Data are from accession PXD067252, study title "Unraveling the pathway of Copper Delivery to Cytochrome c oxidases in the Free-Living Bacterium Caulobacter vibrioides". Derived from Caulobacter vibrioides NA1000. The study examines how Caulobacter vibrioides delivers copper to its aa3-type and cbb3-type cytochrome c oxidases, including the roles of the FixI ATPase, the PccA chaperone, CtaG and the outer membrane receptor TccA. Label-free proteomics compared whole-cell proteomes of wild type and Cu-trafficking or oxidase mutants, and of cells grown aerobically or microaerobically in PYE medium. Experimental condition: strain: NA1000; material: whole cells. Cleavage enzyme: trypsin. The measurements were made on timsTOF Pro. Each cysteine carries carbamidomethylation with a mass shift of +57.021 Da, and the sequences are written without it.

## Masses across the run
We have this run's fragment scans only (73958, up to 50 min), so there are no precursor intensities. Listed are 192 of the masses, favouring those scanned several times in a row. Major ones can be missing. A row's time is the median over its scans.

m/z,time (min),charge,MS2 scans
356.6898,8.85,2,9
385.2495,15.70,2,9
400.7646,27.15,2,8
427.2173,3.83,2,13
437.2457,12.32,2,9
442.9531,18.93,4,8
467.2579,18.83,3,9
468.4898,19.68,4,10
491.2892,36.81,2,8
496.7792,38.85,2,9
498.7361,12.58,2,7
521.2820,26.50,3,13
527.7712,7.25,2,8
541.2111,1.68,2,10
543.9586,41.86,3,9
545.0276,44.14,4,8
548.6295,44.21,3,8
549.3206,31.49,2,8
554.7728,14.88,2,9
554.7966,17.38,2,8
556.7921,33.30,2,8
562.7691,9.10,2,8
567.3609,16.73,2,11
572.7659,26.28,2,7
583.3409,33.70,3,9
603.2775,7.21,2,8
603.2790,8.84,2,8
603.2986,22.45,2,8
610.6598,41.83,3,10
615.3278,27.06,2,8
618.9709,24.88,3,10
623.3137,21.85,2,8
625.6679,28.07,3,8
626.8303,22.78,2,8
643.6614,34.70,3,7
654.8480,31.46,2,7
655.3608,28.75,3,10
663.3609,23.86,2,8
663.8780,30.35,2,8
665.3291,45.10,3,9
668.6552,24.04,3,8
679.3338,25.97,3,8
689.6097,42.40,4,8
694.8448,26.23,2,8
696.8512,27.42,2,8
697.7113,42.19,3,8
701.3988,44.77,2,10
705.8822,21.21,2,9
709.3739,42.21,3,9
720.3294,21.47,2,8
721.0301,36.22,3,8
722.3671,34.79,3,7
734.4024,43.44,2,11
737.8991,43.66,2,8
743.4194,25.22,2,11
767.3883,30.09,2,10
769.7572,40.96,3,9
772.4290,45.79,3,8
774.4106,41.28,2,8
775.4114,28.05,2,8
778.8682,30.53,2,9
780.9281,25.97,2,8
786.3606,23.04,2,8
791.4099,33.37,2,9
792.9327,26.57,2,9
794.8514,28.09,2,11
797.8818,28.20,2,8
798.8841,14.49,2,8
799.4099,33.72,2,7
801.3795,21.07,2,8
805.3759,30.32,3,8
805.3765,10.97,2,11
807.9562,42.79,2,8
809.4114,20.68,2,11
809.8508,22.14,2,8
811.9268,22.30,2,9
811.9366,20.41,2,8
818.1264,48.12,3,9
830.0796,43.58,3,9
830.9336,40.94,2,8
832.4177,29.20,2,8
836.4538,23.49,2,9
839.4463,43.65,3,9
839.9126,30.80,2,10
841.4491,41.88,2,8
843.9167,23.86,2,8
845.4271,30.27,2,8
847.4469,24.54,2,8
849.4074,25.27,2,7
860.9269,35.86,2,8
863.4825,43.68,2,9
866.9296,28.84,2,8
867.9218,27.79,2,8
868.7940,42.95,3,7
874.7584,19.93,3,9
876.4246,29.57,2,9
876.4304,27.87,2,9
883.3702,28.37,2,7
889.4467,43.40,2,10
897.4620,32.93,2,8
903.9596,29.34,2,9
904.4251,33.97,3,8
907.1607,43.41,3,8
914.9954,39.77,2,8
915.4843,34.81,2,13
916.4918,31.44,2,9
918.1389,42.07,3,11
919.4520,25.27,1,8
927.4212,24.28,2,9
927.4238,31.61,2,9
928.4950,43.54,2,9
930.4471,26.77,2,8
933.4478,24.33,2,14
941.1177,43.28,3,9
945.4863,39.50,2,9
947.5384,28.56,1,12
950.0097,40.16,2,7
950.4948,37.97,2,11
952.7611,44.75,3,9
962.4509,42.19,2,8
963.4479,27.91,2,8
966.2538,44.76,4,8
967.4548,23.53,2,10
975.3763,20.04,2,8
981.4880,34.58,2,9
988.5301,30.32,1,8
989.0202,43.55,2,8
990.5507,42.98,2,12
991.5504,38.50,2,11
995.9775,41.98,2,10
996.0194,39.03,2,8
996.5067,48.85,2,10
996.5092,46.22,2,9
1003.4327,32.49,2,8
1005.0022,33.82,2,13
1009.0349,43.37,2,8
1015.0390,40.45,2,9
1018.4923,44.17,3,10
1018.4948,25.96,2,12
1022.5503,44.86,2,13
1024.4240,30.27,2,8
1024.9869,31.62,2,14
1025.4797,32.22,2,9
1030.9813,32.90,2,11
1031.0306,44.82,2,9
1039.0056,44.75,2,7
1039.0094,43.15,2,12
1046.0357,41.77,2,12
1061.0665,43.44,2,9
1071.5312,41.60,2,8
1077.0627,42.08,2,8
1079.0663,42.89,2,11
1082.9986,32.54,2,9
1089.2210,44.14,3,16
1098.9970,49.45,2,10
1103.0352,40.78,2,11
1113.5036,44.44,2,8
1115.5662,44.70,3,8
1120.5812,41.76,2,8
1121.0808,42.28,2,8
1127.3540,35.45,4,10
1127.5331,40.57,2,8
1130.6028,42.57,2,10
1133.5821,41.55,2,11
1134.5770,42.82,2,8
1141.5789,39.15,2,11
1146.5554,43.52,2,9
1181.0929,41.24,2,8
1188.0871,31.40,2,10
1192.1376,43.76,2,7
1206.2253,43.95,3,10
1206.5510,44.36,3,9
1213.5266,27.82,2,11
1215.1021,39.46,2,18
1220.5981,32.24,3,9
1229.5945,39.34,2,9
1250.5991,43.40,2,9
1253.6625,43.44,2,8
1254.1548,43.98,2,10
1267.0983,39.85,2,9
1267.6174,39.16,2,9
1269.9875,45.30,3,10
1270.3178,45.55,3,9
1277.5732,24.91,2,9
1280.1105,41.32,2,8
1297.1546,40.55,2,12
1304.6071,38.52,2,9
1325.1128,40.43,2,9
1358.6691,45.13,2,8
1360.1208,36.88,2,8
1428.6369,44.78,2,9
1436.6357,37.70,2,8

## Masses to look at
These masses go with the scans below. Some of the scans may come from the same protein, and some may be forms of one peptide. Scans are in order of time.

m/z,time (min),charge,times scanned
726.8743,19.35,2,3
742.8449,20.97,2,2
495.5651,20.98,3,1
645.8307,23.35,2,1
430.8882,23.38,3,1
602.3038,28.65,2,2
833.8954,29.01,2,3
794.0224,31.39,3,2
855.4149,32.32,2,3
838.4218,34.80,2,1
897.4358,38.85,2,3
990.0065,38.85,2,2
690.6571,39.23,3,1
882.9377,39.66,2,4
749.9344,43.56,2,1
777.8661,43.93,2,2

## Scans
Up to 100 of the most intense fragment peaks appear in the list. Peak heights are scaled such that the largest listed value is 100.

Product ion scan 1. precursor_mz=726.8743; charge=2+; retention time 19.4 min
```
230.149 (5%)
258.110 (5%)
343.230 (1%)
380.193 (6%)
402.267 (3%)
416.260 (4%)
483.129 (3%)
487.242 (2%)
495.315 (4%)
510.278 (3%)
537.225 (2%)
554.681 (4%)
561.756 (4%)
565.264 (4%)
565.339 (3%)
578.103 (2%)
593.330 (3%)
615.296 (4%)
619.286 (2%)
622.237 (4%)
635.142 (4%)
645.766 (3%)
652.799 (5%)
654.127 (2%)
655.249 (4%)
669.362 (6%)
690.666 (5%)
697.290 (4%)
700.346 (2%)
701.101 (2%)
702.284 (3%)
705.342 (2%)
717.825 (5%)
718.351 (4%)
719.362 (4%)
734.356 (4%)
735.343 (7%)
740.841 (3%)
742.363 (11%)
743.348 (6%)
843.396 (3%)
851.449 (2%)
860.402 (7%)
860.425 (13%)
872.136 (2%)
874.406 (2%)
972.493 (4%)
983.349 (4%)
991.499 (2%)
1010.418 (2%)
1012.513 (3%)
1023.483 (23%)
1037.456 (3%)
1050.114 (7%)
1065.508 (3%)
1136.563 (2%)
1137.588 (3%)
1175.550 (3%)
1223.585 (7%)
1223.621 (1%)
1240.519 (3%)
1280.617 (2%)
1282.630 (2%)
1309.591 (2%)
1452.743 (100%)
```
Best hit: KTSIYGGSNEIQR 90%
Peak identities: 416.260 is y3 | 860.425 is y8 | 1023.483 is y9 | 1136.563 is y10 | 1223.585 is y11 | 230.149 is b2 | 593.330 is b5 | 843.396 is y8-NH3 | 718.351 is prec-NH3++ | 1452.743 is prec

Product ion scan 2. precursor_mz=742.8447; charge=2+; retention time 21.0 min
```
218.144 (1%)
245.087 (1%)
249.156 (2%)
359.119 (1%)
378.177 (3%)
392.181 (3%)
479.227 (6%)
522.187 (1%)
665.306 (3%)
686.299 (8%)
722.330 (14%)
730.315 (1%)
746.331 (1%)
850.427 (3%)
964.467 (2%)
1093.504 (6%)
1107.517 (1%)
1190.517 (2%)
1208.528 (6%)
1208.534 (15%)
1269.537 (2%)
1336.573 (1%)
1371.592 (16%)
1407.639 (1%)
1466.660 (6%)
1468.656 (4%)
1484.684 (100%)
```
Best hit: IYDENKGWTCAK 99%
Peak identities: 378.177 is y3 | 479.227 is y4 | 665.306 is y5 | 722.330 is y6 | 850.427 is y7 | 964.467 is y8 | 1093.504 is y9 | 1208.534 is y10 | 1371.592 is y11 | 686.299 is y11++ | 392.181 is b3 | 1107.517 is b9 | 1190.517 is y10-H2O | 746.331 is b6-NH3 | 249.156 is a2 | 1484.684 is prec | 359.119 is int(DEN)

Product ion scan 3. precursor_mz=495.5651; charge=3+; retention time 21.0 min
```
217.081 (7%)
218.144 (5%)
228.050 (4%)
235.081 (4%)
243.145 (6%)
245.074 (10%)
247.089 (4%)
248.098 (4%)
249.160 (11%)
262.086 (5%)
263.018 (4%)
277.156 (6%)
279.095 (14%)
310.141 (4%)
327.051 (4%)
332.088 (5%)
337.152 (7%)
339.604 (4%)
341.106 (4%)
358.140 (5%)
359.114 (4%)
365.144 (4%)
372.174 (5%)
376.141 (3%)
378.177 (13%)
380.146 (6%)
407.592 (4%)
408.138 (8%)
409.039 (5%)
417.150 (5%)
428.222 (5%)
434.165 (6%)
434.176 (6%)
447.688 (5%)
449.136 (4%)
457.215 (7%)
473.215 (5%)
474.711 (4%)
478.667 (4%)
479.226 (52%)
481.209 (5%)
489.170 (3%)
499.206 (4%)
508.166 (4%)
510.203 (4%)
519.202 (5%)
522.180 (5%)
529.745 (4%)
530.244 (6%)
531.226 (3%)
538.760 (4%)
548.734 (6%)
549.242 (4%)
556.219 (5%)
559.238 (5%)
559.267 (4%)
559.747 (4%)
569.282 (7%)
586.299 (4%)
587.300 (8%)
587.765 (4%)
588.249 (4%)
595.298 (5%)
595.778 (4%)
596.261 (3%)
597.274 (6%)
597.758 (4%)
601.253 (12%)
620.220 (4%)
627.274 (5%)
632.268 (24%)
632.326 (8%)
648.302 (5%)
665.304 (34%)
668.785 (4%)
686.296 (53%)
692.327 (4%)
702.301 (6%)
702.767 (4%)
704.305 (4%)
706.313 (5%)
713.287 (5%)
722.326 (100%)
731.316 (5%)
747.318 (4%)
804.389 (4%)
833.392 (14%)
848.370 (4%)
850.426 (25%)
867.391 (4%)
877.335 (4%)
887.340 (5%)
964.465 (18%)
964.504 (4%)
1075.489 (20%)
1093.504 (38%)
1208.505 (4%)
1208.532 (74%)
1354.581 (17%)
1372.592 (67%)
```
The same neutral mass as scan 2, at another charge and at about the same time. Shared peaks include scan 2's y4, y5, y6, y7, y8, y9, y10 and y11++.
Best hit: IYDENKGWTCAK 99%
Peak identities: 378.177 is y3 | 479.226 is y4 | 665.304 is y5 | 722.326 is y6 | 850.426 is y7 | 964.465 is y8 | 1093.504 is y9 | 1208.532 is y10 | 686.296 is y11++ | 277.156 is b2 | 833.392 is y7-NH3 | 1075.489 is y9-H2O | 596.261 is y10-NH3++ | 1354.581 is y11-NH3 | 249.160 is a2 | 217.081 is int(DE-CO) | 243.145 is int(NK) | 245.074 is int(DE) | 262.086 is int(TC) | 279.095 is int(YD) | 408.138 is int(YDE) | 519.202 is int(WTCA) | 522.180 is int(YDEN)

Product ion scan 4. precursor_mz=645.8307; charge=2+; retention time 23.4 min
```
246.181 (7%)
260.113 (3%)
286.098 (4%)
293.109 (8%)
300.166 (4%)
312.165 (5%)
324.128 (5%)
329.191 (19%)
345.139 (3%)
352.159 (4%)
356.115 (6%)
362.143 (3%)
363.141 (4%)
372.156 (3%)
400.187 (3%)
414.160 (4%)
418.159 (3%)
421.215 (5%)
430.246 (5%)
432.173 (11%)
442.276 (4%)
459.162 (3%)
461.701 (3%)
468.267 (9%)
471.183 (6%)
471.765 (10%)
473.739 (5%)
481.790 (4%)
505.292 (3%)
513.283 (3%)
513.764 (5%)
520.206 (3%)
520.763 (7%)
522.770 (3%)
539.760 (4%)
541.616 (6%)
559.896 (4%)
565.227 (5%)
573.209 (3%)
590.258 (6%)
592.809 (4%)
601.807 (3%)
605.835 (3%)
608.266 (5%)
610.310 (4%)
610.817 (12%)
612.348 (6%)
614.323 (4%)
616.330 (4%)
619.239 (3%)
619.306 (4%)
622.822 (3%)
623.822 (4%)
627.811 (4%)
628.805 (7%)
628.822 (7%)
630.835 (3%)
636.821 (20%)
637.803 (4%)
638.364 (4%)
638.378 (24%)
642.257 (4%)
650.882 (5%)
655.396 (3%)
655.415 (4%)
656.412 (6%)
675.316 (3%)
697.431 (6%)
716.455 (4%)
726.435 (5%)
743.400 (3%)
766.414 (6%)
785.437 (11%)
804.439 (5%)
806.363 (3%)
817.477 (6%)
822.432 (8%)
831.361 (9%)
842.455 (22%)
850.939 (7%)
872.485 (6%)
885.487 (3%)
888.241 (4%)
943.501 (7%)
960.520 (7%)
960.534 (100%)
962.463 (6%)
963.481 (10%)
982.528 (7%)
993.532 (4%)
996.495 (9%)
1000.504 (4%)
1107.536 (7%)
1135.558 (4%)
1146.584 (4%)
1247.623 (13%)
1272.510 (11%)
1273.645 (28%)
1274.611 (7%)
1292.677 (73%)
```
Best hit: ASGDTGFGLRPGR 99%
Peak identities: 329.191 is y3 | 655.396 is y6 | 430.246 is y8++ | 960.534 is y9 | 610.310 is y12++ | 432.173 is b5 | 806.363 is b9 | 962.463 is b10 | 312.165 is y3-NH3 | 468.267 is y4-NH3 | 638.364 is y6-NH3 | 785.437 is y7-NH3 | 842.455 is y8-NH3 | 943.501 is y9-NH3 | 471.765 is y9-H2O++ | 414.160 is b5-H2O | 471.183 is b6-H2O | 636.821 is prec-H2O++

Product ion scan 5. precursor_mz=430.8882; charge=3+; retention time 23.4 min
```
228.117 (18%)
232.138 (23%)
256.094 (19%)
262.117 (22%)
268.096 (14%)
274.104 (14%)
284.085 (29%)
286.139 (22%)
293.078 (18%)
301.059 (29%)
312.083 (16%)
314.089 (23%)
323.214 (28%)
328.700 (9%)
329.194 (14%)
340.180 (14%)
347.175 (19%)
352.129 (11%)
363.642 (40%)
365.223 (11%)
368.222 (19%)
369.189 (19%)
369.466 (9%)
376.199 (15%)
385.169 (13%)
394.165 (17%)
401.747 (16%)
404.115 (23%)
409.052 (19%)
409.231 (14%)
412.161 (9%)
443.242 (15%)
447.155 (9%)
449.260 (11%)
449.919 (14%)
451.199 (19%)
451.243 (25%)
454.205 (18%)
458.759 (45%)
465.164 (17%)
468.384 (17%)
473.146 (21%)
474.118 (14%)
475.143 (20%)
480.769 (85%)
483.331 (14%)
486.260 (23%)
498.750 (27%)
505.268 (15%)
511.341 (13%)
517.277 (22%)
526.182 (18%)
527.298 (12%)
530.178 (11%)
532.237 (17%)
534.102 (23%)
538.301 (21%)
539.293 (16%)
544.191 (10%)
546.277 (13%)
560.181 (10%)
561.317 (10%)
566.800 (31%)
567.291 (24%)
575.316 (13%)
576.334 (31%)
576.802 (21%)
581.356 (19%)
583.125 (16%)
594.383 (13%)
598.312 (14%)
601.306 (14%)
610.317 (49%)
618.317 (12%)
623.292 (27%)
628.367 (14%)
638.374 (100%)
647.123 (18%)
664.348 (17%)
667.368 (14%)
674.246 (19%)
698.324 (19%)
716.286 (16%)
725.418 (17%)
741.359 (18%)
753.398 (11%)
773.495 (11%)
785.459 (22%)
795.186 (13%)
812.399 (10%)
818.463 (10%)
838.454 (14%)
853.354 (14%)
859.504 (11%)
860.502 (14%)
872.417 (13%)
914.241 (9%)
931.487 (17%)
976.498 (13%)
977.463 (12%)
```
Best hit: ASGDTGFGLRPGR 98%
Peak identities: 232.138 is y2 | 329.194 is y3 | 859.504 is y8 | 480.769 is y9++ | 566.800 is y11++ | 610.317 is y12++ | 581.356 is y5-NH3 | 638.374 is y6-NH3 | 601.306 is y12-H2O++

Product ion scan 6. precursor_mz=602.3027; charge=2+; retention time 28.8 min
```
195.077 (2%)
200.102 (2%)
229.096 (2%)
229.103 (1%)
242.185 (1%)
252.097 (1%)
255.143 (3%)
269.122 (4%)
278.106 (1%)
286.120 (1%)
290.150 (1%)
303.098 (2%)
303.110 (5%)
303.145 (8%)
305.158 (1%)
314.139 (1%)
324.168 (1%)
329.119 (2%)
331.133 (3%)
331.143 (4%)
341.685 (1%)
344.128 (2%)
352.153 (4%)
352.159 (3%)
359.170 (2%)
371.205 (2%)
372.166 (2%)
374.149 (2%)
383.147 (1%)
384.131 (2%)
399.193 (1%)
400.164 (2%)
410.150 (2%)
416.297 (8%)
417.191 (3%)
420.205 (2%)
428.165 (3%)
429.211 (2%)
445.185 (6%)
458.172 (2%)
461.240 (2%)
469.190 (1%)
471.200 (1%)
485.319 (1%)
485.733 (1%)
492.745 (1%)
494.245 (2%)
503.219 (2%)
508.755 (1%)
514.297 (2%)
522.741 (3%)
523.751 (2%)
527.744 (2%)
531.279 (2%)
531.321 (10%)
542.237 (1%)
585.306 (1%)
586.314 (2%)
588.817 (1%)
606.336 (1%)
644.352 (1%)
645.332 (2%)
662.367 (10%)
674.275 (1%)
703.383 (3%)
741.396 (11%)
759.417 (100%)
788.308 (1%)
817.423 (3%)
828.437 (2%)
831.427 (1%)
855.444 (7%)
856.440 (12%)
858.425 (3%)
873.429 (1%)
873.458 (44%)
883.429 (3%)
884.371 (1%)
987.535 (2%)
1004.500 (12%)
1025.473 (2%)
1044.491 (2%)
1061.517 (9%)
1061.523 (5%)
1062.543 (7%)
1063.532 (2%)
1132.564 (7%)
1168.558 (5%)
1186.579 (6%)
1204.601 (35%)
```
Best hit: unidentified

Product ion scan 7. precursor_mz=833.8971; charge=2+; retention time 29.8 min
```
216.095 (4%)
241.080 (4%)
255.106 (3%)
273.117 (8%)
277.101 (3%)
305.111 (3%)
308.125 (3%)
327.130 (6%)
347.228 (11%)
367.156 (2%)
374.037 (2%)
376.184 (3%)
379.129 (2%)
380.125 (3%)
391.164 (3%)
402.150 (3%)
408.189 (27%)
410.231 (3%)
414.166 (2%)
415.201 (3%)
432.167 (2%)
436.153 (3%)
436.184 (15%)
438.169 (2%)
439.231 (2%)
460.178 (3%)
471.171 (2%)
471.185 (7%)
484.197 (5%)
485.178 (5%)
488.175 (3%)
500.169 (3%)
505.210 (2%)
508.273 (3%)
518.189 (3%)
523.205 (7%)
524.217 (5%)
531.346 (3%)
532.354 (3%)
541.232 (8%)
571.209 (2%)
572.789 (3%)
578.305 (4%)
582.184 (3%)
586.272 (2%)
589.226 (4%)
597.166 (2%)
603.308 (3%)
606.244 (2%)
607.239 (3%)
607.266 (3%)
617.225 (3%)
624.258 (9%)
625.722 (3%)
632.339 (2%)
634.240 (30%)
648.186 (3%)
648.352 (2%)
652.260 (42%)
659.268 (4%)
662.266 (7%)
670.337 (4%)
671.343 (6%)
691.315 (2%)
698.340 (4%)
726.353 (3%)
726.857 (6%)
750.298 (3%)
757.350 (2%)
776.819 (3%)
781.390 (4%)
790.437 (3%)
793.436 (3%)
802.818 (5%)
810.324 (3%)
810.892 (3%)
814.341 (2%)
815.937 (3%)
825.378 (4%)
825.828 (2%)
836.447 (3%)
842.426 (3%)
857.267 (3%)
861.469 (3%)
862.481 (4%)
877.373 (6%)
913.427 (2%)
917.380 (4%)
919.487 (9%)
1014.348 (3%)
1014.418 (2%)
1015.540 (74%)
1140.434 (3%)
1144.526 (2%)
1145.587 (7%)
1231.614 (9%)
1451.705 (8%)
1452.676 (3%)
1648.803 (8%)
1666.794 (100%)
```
Best hit: SQGYSEPGAGSDLASLK 99%
Peak identities: 347.228 is y3 | 531.346 is y5 | 790.437 is y8 | 861.469 is y9 | 1015.540 is y11 | 508.273 is y11++ | 572.789 is y12++ | 1231.614 is y13 | 1451.705 is y15 | 726.353 is y15++ | 216.095 is b2 | 273.117 is b3 | 436.184 is b4 | 523.205 is b5 | 652.260 is b6 | 877.373 is b9 | 781.390 is y16-H2O++ | 255.106 is b3-H2O | 505.210 is b5-H2O | 634.240 is b6-H2O | 917.380 is b10-NH3 | 408.189 is a4 | 624.258 is a6 | 825.378 is prec-NH3++ | 1666.794 is prec | 308.125 is int(GYS)

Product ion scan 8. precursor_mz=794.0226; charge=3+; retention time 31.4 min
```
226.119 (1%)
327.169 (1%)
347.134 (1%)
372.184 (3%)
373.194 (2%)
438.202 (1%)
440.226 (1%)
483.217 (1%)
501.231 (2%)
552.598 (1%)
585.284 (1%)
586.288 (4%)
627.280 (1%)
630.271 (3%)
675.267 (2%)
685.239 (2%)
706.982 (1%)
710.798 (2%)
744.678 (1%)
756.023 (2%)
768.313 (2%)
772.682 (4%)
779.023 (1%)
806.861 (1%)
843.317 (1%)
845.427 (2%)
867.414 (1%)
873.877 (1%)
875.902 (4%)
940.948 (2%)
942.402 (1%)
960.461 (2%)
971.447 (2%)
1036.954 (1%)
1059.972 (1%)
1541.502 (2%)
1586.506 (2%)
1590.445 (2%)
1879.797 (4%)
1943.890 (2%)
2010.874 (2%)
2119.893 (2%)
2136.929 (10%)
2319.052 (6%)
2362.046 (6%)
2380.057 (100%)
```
Best hit: DKQEEGEEM(ox)AKEDFLSWHR 90%
Peak identities: 585.284 is y4 | 845.427 is y6 | 960.461 is y7 | 875.902 is y14++ | 1879.797 is y15 | 2136.929 is y17 | 372.184 is b3 | 501.231 is b4 | 630.271 is b5 | 710.798 is b12++ | 768.313 is b13++ | 2119.893 is y17-NH3 | 1059.972 is y17-H2O++ | 226.119 is b2-H2O | 483.217 is b4-H2O | 772.682 is prec-CH4SO+++ | 2380.057 is prec

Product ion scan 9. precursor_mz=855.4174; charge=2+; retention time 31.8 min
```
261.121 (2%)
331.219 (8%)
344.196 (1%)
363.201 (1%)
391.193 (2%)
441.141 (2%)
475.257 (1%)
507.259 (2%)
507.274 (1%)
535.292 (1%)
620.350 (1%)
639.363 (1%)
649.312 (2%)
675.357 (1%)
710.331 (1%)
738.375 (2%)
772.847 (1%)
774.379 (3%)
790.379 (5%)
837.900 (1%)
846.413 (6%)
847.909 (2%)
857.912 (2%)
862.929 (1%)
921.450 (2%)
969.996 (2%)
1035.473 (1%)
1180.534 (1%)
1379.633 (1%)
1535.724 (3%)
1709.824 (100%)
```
Best hit: no confident match

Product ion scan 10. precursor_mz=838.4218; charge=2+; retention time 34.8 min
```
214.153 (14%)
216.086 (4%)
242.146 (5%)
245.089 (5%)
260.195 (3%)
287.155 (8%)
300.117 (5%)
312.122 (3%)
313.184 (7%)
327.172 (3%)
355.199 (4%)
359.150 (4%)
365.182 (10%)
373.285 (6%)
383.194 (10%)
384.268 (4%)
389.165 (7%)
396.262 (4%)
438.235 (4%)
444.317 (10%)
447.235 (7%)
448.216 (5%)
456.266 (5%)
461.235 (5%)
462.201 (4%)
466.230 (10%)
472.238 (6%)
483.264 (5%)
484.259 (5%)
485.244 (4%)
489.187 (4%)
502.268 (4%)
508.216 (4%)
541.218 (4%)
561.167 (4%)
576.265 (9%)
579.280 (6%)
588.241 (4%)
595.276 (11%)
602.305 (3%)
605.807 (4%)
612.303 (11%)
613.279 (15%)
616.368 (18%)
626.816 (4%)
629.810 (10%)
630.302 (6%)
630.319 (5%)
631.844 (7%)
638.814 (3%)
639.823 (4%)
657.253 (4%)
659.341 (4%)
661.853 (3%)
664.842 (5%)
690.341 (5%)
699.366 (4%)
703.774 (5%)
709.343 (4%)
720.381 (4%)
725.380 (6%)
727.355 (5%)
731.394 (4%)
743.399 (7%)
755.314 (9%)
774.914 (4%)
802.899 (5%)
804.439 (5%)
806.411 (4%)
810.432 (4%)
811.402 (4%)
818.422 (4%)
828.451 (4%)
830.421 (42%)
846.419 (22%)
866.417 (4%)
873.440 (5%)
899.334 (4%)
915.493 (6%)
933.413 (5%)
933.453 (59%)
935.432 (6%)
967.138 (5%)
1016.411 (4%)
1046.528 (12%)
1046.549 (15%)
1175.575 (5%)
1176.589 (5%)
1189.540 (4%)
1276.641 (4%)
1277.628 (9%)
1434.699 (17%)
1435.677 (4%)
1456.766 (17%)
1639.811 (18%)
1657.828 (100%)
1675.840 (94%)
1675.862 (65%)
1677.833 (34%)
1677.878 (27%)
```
Best hit: QIASTELSDDGDALIK 99%
Peak identities: 260.195 is y2 | 373.285 is y3 | 444.317 is y4 | 616.368 is y6 | 731.394 is y7 | 846.419 is y8 | 933.453 is y9 | 1046.528 is y10 | 1175.575 is y11 | 1276.641 is y12 | 638.814 is y12++ | 1434.699 is y14 | 242.146 is b2 | 313.184 is b3 | 630.302 is b6 | 743.399 is b7 | 830.421 is b8 | 579.280 is y11-H2O++ | 629.810 is y12-H2O++ | 709.343 is y14-NH3++ | 383.194 is b4-NH3 | 483.264 is b5-H2O | 612.303 is b6-H2O | 613.279 is b6-NH3 | 725.380 is b7-H2O | 214.153 is a2 | 1675.840 is prec | 389.165 is int(ASTE)

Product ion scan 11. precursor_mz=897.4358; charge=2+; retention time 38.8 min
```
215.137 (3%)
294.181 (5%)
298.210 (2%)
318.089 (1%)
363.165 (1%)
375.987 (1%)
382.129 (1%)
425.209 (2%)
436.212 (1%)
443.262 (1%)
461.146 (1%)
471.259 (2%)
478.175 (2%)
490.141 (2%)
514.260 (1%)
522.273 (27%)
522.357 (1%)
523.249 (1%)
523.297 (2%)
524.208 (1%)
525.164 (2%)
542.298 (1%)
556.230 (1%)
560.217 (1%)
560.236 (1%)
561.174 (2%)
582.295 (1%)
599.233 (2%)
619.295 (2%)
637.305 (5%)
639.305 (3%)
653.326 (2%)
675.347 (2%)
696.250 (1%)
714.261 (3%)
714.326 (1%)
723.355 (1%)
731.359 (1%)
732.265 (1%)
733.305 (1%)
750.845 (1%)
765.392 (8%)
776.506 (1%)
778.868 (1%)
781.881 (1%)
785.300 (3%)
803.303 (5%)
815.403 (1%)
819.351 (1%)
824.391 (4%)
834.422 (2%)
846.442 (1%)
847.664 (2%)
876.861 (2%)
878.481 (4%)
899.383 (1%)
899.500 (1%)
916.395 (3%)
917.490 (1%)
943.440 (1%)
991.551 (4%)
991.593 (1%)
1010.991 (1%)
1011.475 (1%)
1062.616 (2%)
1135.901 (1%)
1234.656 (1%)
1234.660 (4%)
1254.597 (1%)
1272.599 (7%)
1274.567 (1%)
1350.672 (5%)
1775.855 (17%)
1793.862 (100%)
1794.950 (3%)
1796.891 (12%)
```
Best hit: ELSDDGDALIKDPMFK 99%
Peak identities: 294.181 is y2 | 522.273 is y4 | 637.305 is y5 | 765.392 is y6 | 878.481 is y7 | 991.551 is y8 | 1062.616 is y9 | 1234.656 is y11 | 675.347 is y12++ | 560.217 is b5 | 732.265 is b7 | 803.303 is b8 | 916.395 is b9 | 1272.599 is b12 | 750.845 is b14++ | 824.391 is b15++ | 619.295 is y5-H2O | 523.297 is y9-NH3++ | 599.233 is b6-H2O | 714.261 is b7-H2O | 785.300 is b8-H2O | 1011.475 is b10-H2O | 1254.597 is b12-H2O | 215.137 is a2 | 1793.862 is prec | 298.210 is int(ALI)

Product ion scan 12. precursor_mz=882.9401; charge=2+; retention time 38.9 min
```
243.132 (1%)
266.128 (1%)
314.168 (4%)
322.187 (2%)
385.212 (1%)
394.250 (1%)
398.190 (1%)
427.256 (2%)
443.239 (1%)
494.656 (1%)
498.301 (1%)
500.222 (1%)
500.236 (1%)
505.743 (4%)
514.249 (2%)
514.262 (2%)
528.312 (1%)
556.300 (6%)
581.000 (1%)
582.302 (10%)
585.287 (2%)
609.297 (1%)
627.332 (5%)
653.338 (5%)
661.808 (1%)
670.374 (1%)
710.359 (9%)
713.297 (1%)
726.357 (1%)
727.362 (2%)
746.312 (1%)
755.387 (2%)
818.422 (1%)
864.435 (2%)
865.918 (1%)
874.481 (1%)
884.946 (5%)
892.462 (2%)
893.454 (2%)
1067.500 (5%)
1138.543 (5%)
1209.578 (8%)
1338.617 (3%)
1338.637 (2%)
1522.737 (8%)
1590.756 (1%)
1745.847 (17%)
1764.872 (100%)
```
Best hit: ELALEAAGHYGAPYFR 99%
Peak identities: 322.187 is y2 | 582.302 is y4 | 653.338 is y5 | 710.359 is y6 | 505.743 is y8++ | 1067.500 is y9 | 1138.543 is y10 | 1209.578 is y11 | 1338.617 is y12 | 726.357 is y13++ | 1522.737 is y14 | 818.422 is y15++ | 243.132 is b2 | 314.168 is b3 | 427.256 is b4 | 556.300 is b5 | 627.332 is b6 | 755.387 is b8 | 1590.756 is b15 | 1764.872 is prec

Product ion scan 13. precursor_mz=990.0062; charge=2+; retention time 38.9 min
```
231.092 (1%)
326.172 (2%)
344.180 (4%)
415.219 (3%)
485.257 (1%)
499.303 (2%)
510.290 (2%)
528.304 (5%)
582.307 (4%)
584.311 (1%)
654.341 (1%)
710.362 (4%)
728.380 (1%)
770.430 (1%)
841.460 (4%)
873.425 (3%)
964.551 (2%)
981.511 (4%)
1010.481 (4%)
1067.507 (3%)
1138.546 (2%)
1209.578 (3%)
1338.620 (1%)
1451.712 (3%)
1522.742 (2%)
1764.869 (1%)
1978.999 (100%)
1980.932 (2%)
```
Against scan 12, the neutral mass is about 214.13 Da heavier. Recurring here: that scan's y4, y6, y9, y10, y11, y12 and y14. Moved by the same mass: that scan's b3 to 528.304 (b5 here), b5 to 770.430 (b7 here), b6 to 841.460 (b8 here).
Best hit: LTELALEAAGHYGAPYFR 99%
Peak identities: 485.257 is y3 | 582.307 is y4 | 710.362 is y6 | 873.425 is y7 | 1010.481 is y8 | 1067.507 is y9 | 1138.546 is y10 | 1209.578 is y11 | 1338.620 is y12 | 1451.712 is y13 | 1522.742 is y14 | 1764.869 is y16 | 344.180 is b3 | 528.304 is b5 | 770.430 is b7 | 841.460 is b8 | 326.172 is b3-H2O | 510.290 is b5-H2O | 1978.999 is prec | 415.219 is int(TELA)

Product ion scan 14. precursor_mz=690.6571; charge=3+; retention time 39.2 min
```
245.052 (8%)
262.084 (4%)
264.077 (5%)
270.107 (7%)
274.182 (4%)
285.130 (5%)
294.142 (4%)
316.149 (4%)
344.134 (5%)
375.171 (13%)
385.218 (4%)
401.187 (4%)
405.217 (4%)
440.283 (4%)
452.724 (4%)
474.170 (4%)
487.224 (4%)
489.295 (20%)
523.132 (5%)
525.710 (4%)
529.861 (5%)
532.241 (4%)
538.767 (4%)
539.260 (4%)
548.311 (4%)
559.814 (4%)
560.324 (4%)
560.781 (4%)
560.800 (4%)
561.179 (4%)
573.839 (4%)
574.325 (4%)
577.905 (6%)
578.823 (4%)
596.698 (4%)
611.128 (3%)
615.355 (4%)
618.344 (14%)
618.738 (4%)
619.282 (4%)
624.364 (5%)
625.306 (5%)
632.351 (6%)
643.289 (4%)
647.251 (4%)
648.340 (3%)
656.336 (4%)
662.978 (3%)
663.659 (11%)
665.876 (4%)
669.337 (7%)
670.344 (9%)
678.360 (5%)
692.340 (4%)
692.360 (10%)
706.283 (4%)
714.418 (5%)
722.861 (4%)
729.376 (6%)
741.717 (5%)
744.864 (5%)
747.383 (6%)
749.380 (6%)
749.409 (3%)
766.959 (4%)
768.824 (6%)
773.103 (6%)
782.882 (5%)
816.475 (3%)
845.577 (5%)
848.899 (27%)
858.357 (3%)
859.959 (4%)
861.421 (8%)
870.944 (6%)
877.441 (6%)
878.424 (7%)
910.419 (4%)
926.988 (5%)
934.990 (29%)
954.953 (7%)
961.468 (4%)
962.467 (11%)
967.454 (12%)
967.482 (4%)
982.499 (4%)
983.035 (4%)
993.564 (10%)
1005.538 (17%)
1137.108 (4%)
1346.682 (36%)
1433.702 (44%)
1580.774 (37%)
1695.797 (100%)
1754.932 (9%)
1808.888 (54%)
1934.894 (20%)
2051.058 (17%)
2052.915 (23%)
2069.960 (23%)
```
Best hit: M(ox)NLDFSPEDLAFRDEVR 99%
Peak identities: 274.182 is y2 | 1005.538 is y8 | 560.800 is y9++ | 625.306 is y10++ | 1346.682 is y11 | 1433.702 is y12 | 1580.774 is y13 | 1695.797 is y14 | 1808.888 is y15 | 262.084 is b2 | 375.171 is b3 | 385.218 is y3-H2O | 656.336 is y5-H2O | 706.283 is b6-H2O | 2069.960 is prec

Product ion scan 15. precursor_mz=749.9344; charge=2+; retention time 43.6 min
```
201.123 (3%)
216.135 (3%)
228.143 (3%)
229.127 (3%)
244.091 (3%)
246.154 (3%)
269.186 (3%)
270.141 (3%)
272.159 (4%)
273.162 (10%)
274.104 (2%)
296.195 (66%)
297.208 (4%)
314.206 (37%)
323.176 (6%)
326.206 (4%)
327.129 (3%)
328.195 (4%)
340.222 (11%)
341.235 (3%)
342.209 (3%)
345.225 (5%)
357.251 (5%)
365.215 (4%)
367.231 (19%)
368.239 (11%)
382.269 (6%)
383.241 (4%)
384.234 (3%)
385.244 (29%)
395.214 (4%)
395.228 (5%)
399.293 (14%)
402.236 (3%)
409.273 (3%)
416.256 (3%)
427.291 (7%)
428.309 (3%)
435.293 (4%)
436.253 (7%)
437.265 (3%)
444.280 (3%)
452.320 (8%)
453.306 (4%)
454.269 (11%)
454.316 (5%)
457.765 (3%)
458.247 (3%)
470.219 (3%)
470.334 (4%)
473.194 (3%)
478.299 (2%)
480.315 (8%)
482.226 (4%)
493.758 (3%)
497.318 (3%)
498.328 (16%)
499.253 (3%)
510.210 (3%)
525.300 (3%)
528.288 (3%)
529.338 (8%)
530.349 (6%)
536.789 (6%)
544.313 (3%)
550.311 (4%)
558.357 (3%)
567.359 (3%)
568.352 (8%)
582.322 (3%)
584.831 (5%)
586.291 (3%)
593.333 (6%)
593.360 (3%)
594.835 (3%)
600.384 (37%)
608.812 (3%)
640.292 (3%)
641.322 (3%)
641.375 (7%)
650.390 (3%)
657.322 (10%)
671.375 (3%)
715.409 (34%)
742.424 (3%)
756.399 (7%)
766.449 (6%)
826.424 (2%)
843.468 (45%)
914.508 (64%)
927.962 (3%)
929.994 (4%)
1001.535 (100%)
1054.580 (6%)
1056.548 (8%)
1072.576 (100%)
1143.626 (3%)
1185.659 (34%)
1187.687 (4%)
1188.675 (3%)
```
Best hit: LSLLASAQDALAVAR 99%
Peak identities: 246.154 is y2 | 345.225 is y3 | 416.256 is y4 | 529.338 is y5 | 600.384 is y6 | 715.409 is y7 | 843.468 is y8 | 914.508 is y9 | 1001.535 is y10 | 1072.576 is y11 | 536.789 is y11++ | 1185.659 is y12 | 593.333 is y12++ | 201.123 is b2 | 314.206 is b3 | 427.291 is b4 | 498.328 is b5 | 229.127 is y2-NH3 | 328.195 is y3-NH3 | 296.195 is b3-H2O | 480.315 is b5-H2O | 567.359 is b6-H2O | 766.449 is b8-H2O | 470.334 is a5 | 244.091 is int(QD) | 272.159 is int(LAS) | 385.244 is int(SLLA)

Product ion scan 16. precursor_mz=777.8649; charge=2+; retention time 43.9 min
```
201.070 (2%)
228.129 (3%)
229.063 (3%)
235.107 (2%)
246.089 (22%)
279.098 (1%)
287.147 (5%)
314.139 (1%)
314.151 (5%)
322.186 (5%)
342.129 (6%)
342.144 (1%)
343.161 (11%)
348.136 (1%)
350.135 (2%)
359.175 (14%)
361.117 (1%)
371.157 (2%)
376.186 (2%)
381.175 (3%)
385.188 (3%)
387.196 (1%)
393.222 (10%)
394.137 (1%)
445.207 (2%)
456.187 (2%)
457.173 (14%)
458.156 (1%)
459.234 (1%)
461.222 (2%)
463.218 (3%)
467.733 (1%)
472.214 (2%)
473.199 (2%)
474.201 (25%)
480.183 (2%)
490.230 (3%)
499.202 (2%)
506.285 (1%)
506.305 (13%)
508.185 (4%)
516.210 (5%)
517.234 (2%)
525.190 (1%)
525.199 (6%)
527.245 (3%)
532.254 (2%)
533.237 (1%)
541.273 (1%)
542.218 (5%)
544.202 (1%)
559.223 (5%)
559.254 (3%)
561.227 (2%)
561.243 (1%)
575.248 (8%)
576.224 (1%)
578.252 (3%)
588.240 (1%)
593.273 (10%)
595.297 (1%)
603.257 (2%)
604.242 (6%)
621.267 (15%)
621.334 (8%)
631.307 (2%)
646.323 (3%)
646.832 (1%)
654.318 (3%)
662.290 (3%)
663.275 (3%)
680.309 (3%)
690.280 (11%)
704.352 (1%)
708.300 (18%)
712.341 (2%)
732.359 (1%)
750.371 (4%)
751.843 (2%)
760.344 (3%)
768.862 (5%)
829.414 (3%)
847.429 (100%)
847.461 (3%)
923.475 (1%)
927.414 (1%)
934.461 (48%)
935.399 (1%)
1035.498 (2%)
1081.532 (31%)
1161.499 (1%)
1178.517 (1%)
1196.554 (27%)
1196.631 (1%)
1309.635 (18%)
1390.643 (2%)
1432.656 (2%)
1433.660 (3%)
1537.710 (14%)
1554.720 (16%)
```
Best hit: MNLDFSPEDLAFR 99%
Peak identities: 322.186 is y2 | 393.222 is y3 | 506.305 is y4 | 621.334 is y5 | 750.371 is y6 | 847.429 is y7 | 934.461 is y8 | 467.733 is y8++ | 1081.532 is y9 | 541.273 is y9++ | 1196.554 is y10 | 1309.635 is y11 | 712.341 is y12++ | 246.089 is b2 | 359.175 is b3 | 474.201 is b4 | 621.267 is b5 | 708.300 is b6 | 732.359 is y6-H2O | 829.414 is y7-H2O | 646.323 is y11-H2O++ | 229.063 is b2-NH3 | 342.144 is b3-NH3 | 456.187 is b4-H2O | 457.173 is b4-NH3 | 603.257 is b5-H2O | 604.242 is b5-NH3 | 690.280 is b6-H2O | 593.273 is a5 | 680.309 is a6 | 768.862 is prec-H2O++ | 1554.720 is prec | 235.107 is int(FS) | 342.129 is int(PED) | 343.161 is int(NLD) | 350.135 is int(DFS) | 376.186 is int(LDF) | 463.218 is int(LDFS) | 490.230 is int(NLDF)

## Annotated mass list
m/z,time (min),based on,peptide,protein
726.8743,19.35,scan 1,KTSIYGGSNEIQR,Acyl-CoA dehydrogenase (A0A0H3C7R5)
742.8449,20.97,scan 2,IYDENKGWTCAK,Acyl-CoA dehydrogenase (A0A0H3C7R5)
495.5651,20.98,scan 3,IYDENKGWTCAK,Acyl-CoA dehydrogenase (A0A0H3C7R5)
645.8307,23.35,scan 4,ASGDTGFGLRPGR,chorismate mutase (A0A0H3C8Q9)
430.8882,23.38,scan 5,ASGDTGFGLRPGR,chorismate mutase (A0A0H3C8Q9)
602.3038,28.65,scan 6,unassigned,-
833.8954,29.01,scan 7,SQGYSEPGAGSDLASLK,Acyl-CoA dehydrogenase (A0A0H3C7R5)
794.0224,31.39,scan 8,DKQEEGEEM(ox)AKEDFLSWHR,Acyl-CoA dehydrogenase (A0A0H3C7R5)
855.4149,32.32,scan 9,unassigned,-
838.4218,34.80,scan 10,QIASTELSDDGDALIK,Acyl-CoA dehydrogenase (A0A0H3C7R5)
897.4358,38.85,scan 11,ELSDDGDALIKDPMFK,Acyl-CoA dehydrogenase (A0A0H3C7R5)
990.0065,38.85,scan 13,LTELALEAAGHYGAPYFR,Acyl-CoA dehydrogenase (A0A0H3C7R5)
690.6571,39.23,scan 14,M(ox)NLDFSPEDLAFRDEVR,Acyl-CoA dehydrogenase (A0A0H3C7R5)
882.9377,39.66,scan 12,ELALEAAGHYGAPYFR,Acyl-CoA dehydrogenase (A0A0H3C7R5)
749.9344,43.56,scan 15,LSLLASAQDALAVAR,chorismate mutase (A0A0H3C8Q9)
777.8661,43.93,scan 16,MNLDFSPEDLAFR,Acyl-CoA dehydrogenase (A0A0H3C7R5)

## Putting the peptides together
- Scans 1, 2, 3, 7, 8, 10, 11, 12, 13, 14 and 16: 10 peptides of Acyl-CoA dehydrogenase (CCNA_01368, A0A0H3C7R5). These scans cover residues 1-17, 30-48, 125-141, 232-243, 268-288, 336-353 and 382-394 of its 404 residues.
- Scans 4, 5 and 15: 2 peptides of chorismate mutase (CCNA_02305, A0A0H3C8Q9). These scans cover residues 46-58 and 124-138 of its 266 residues.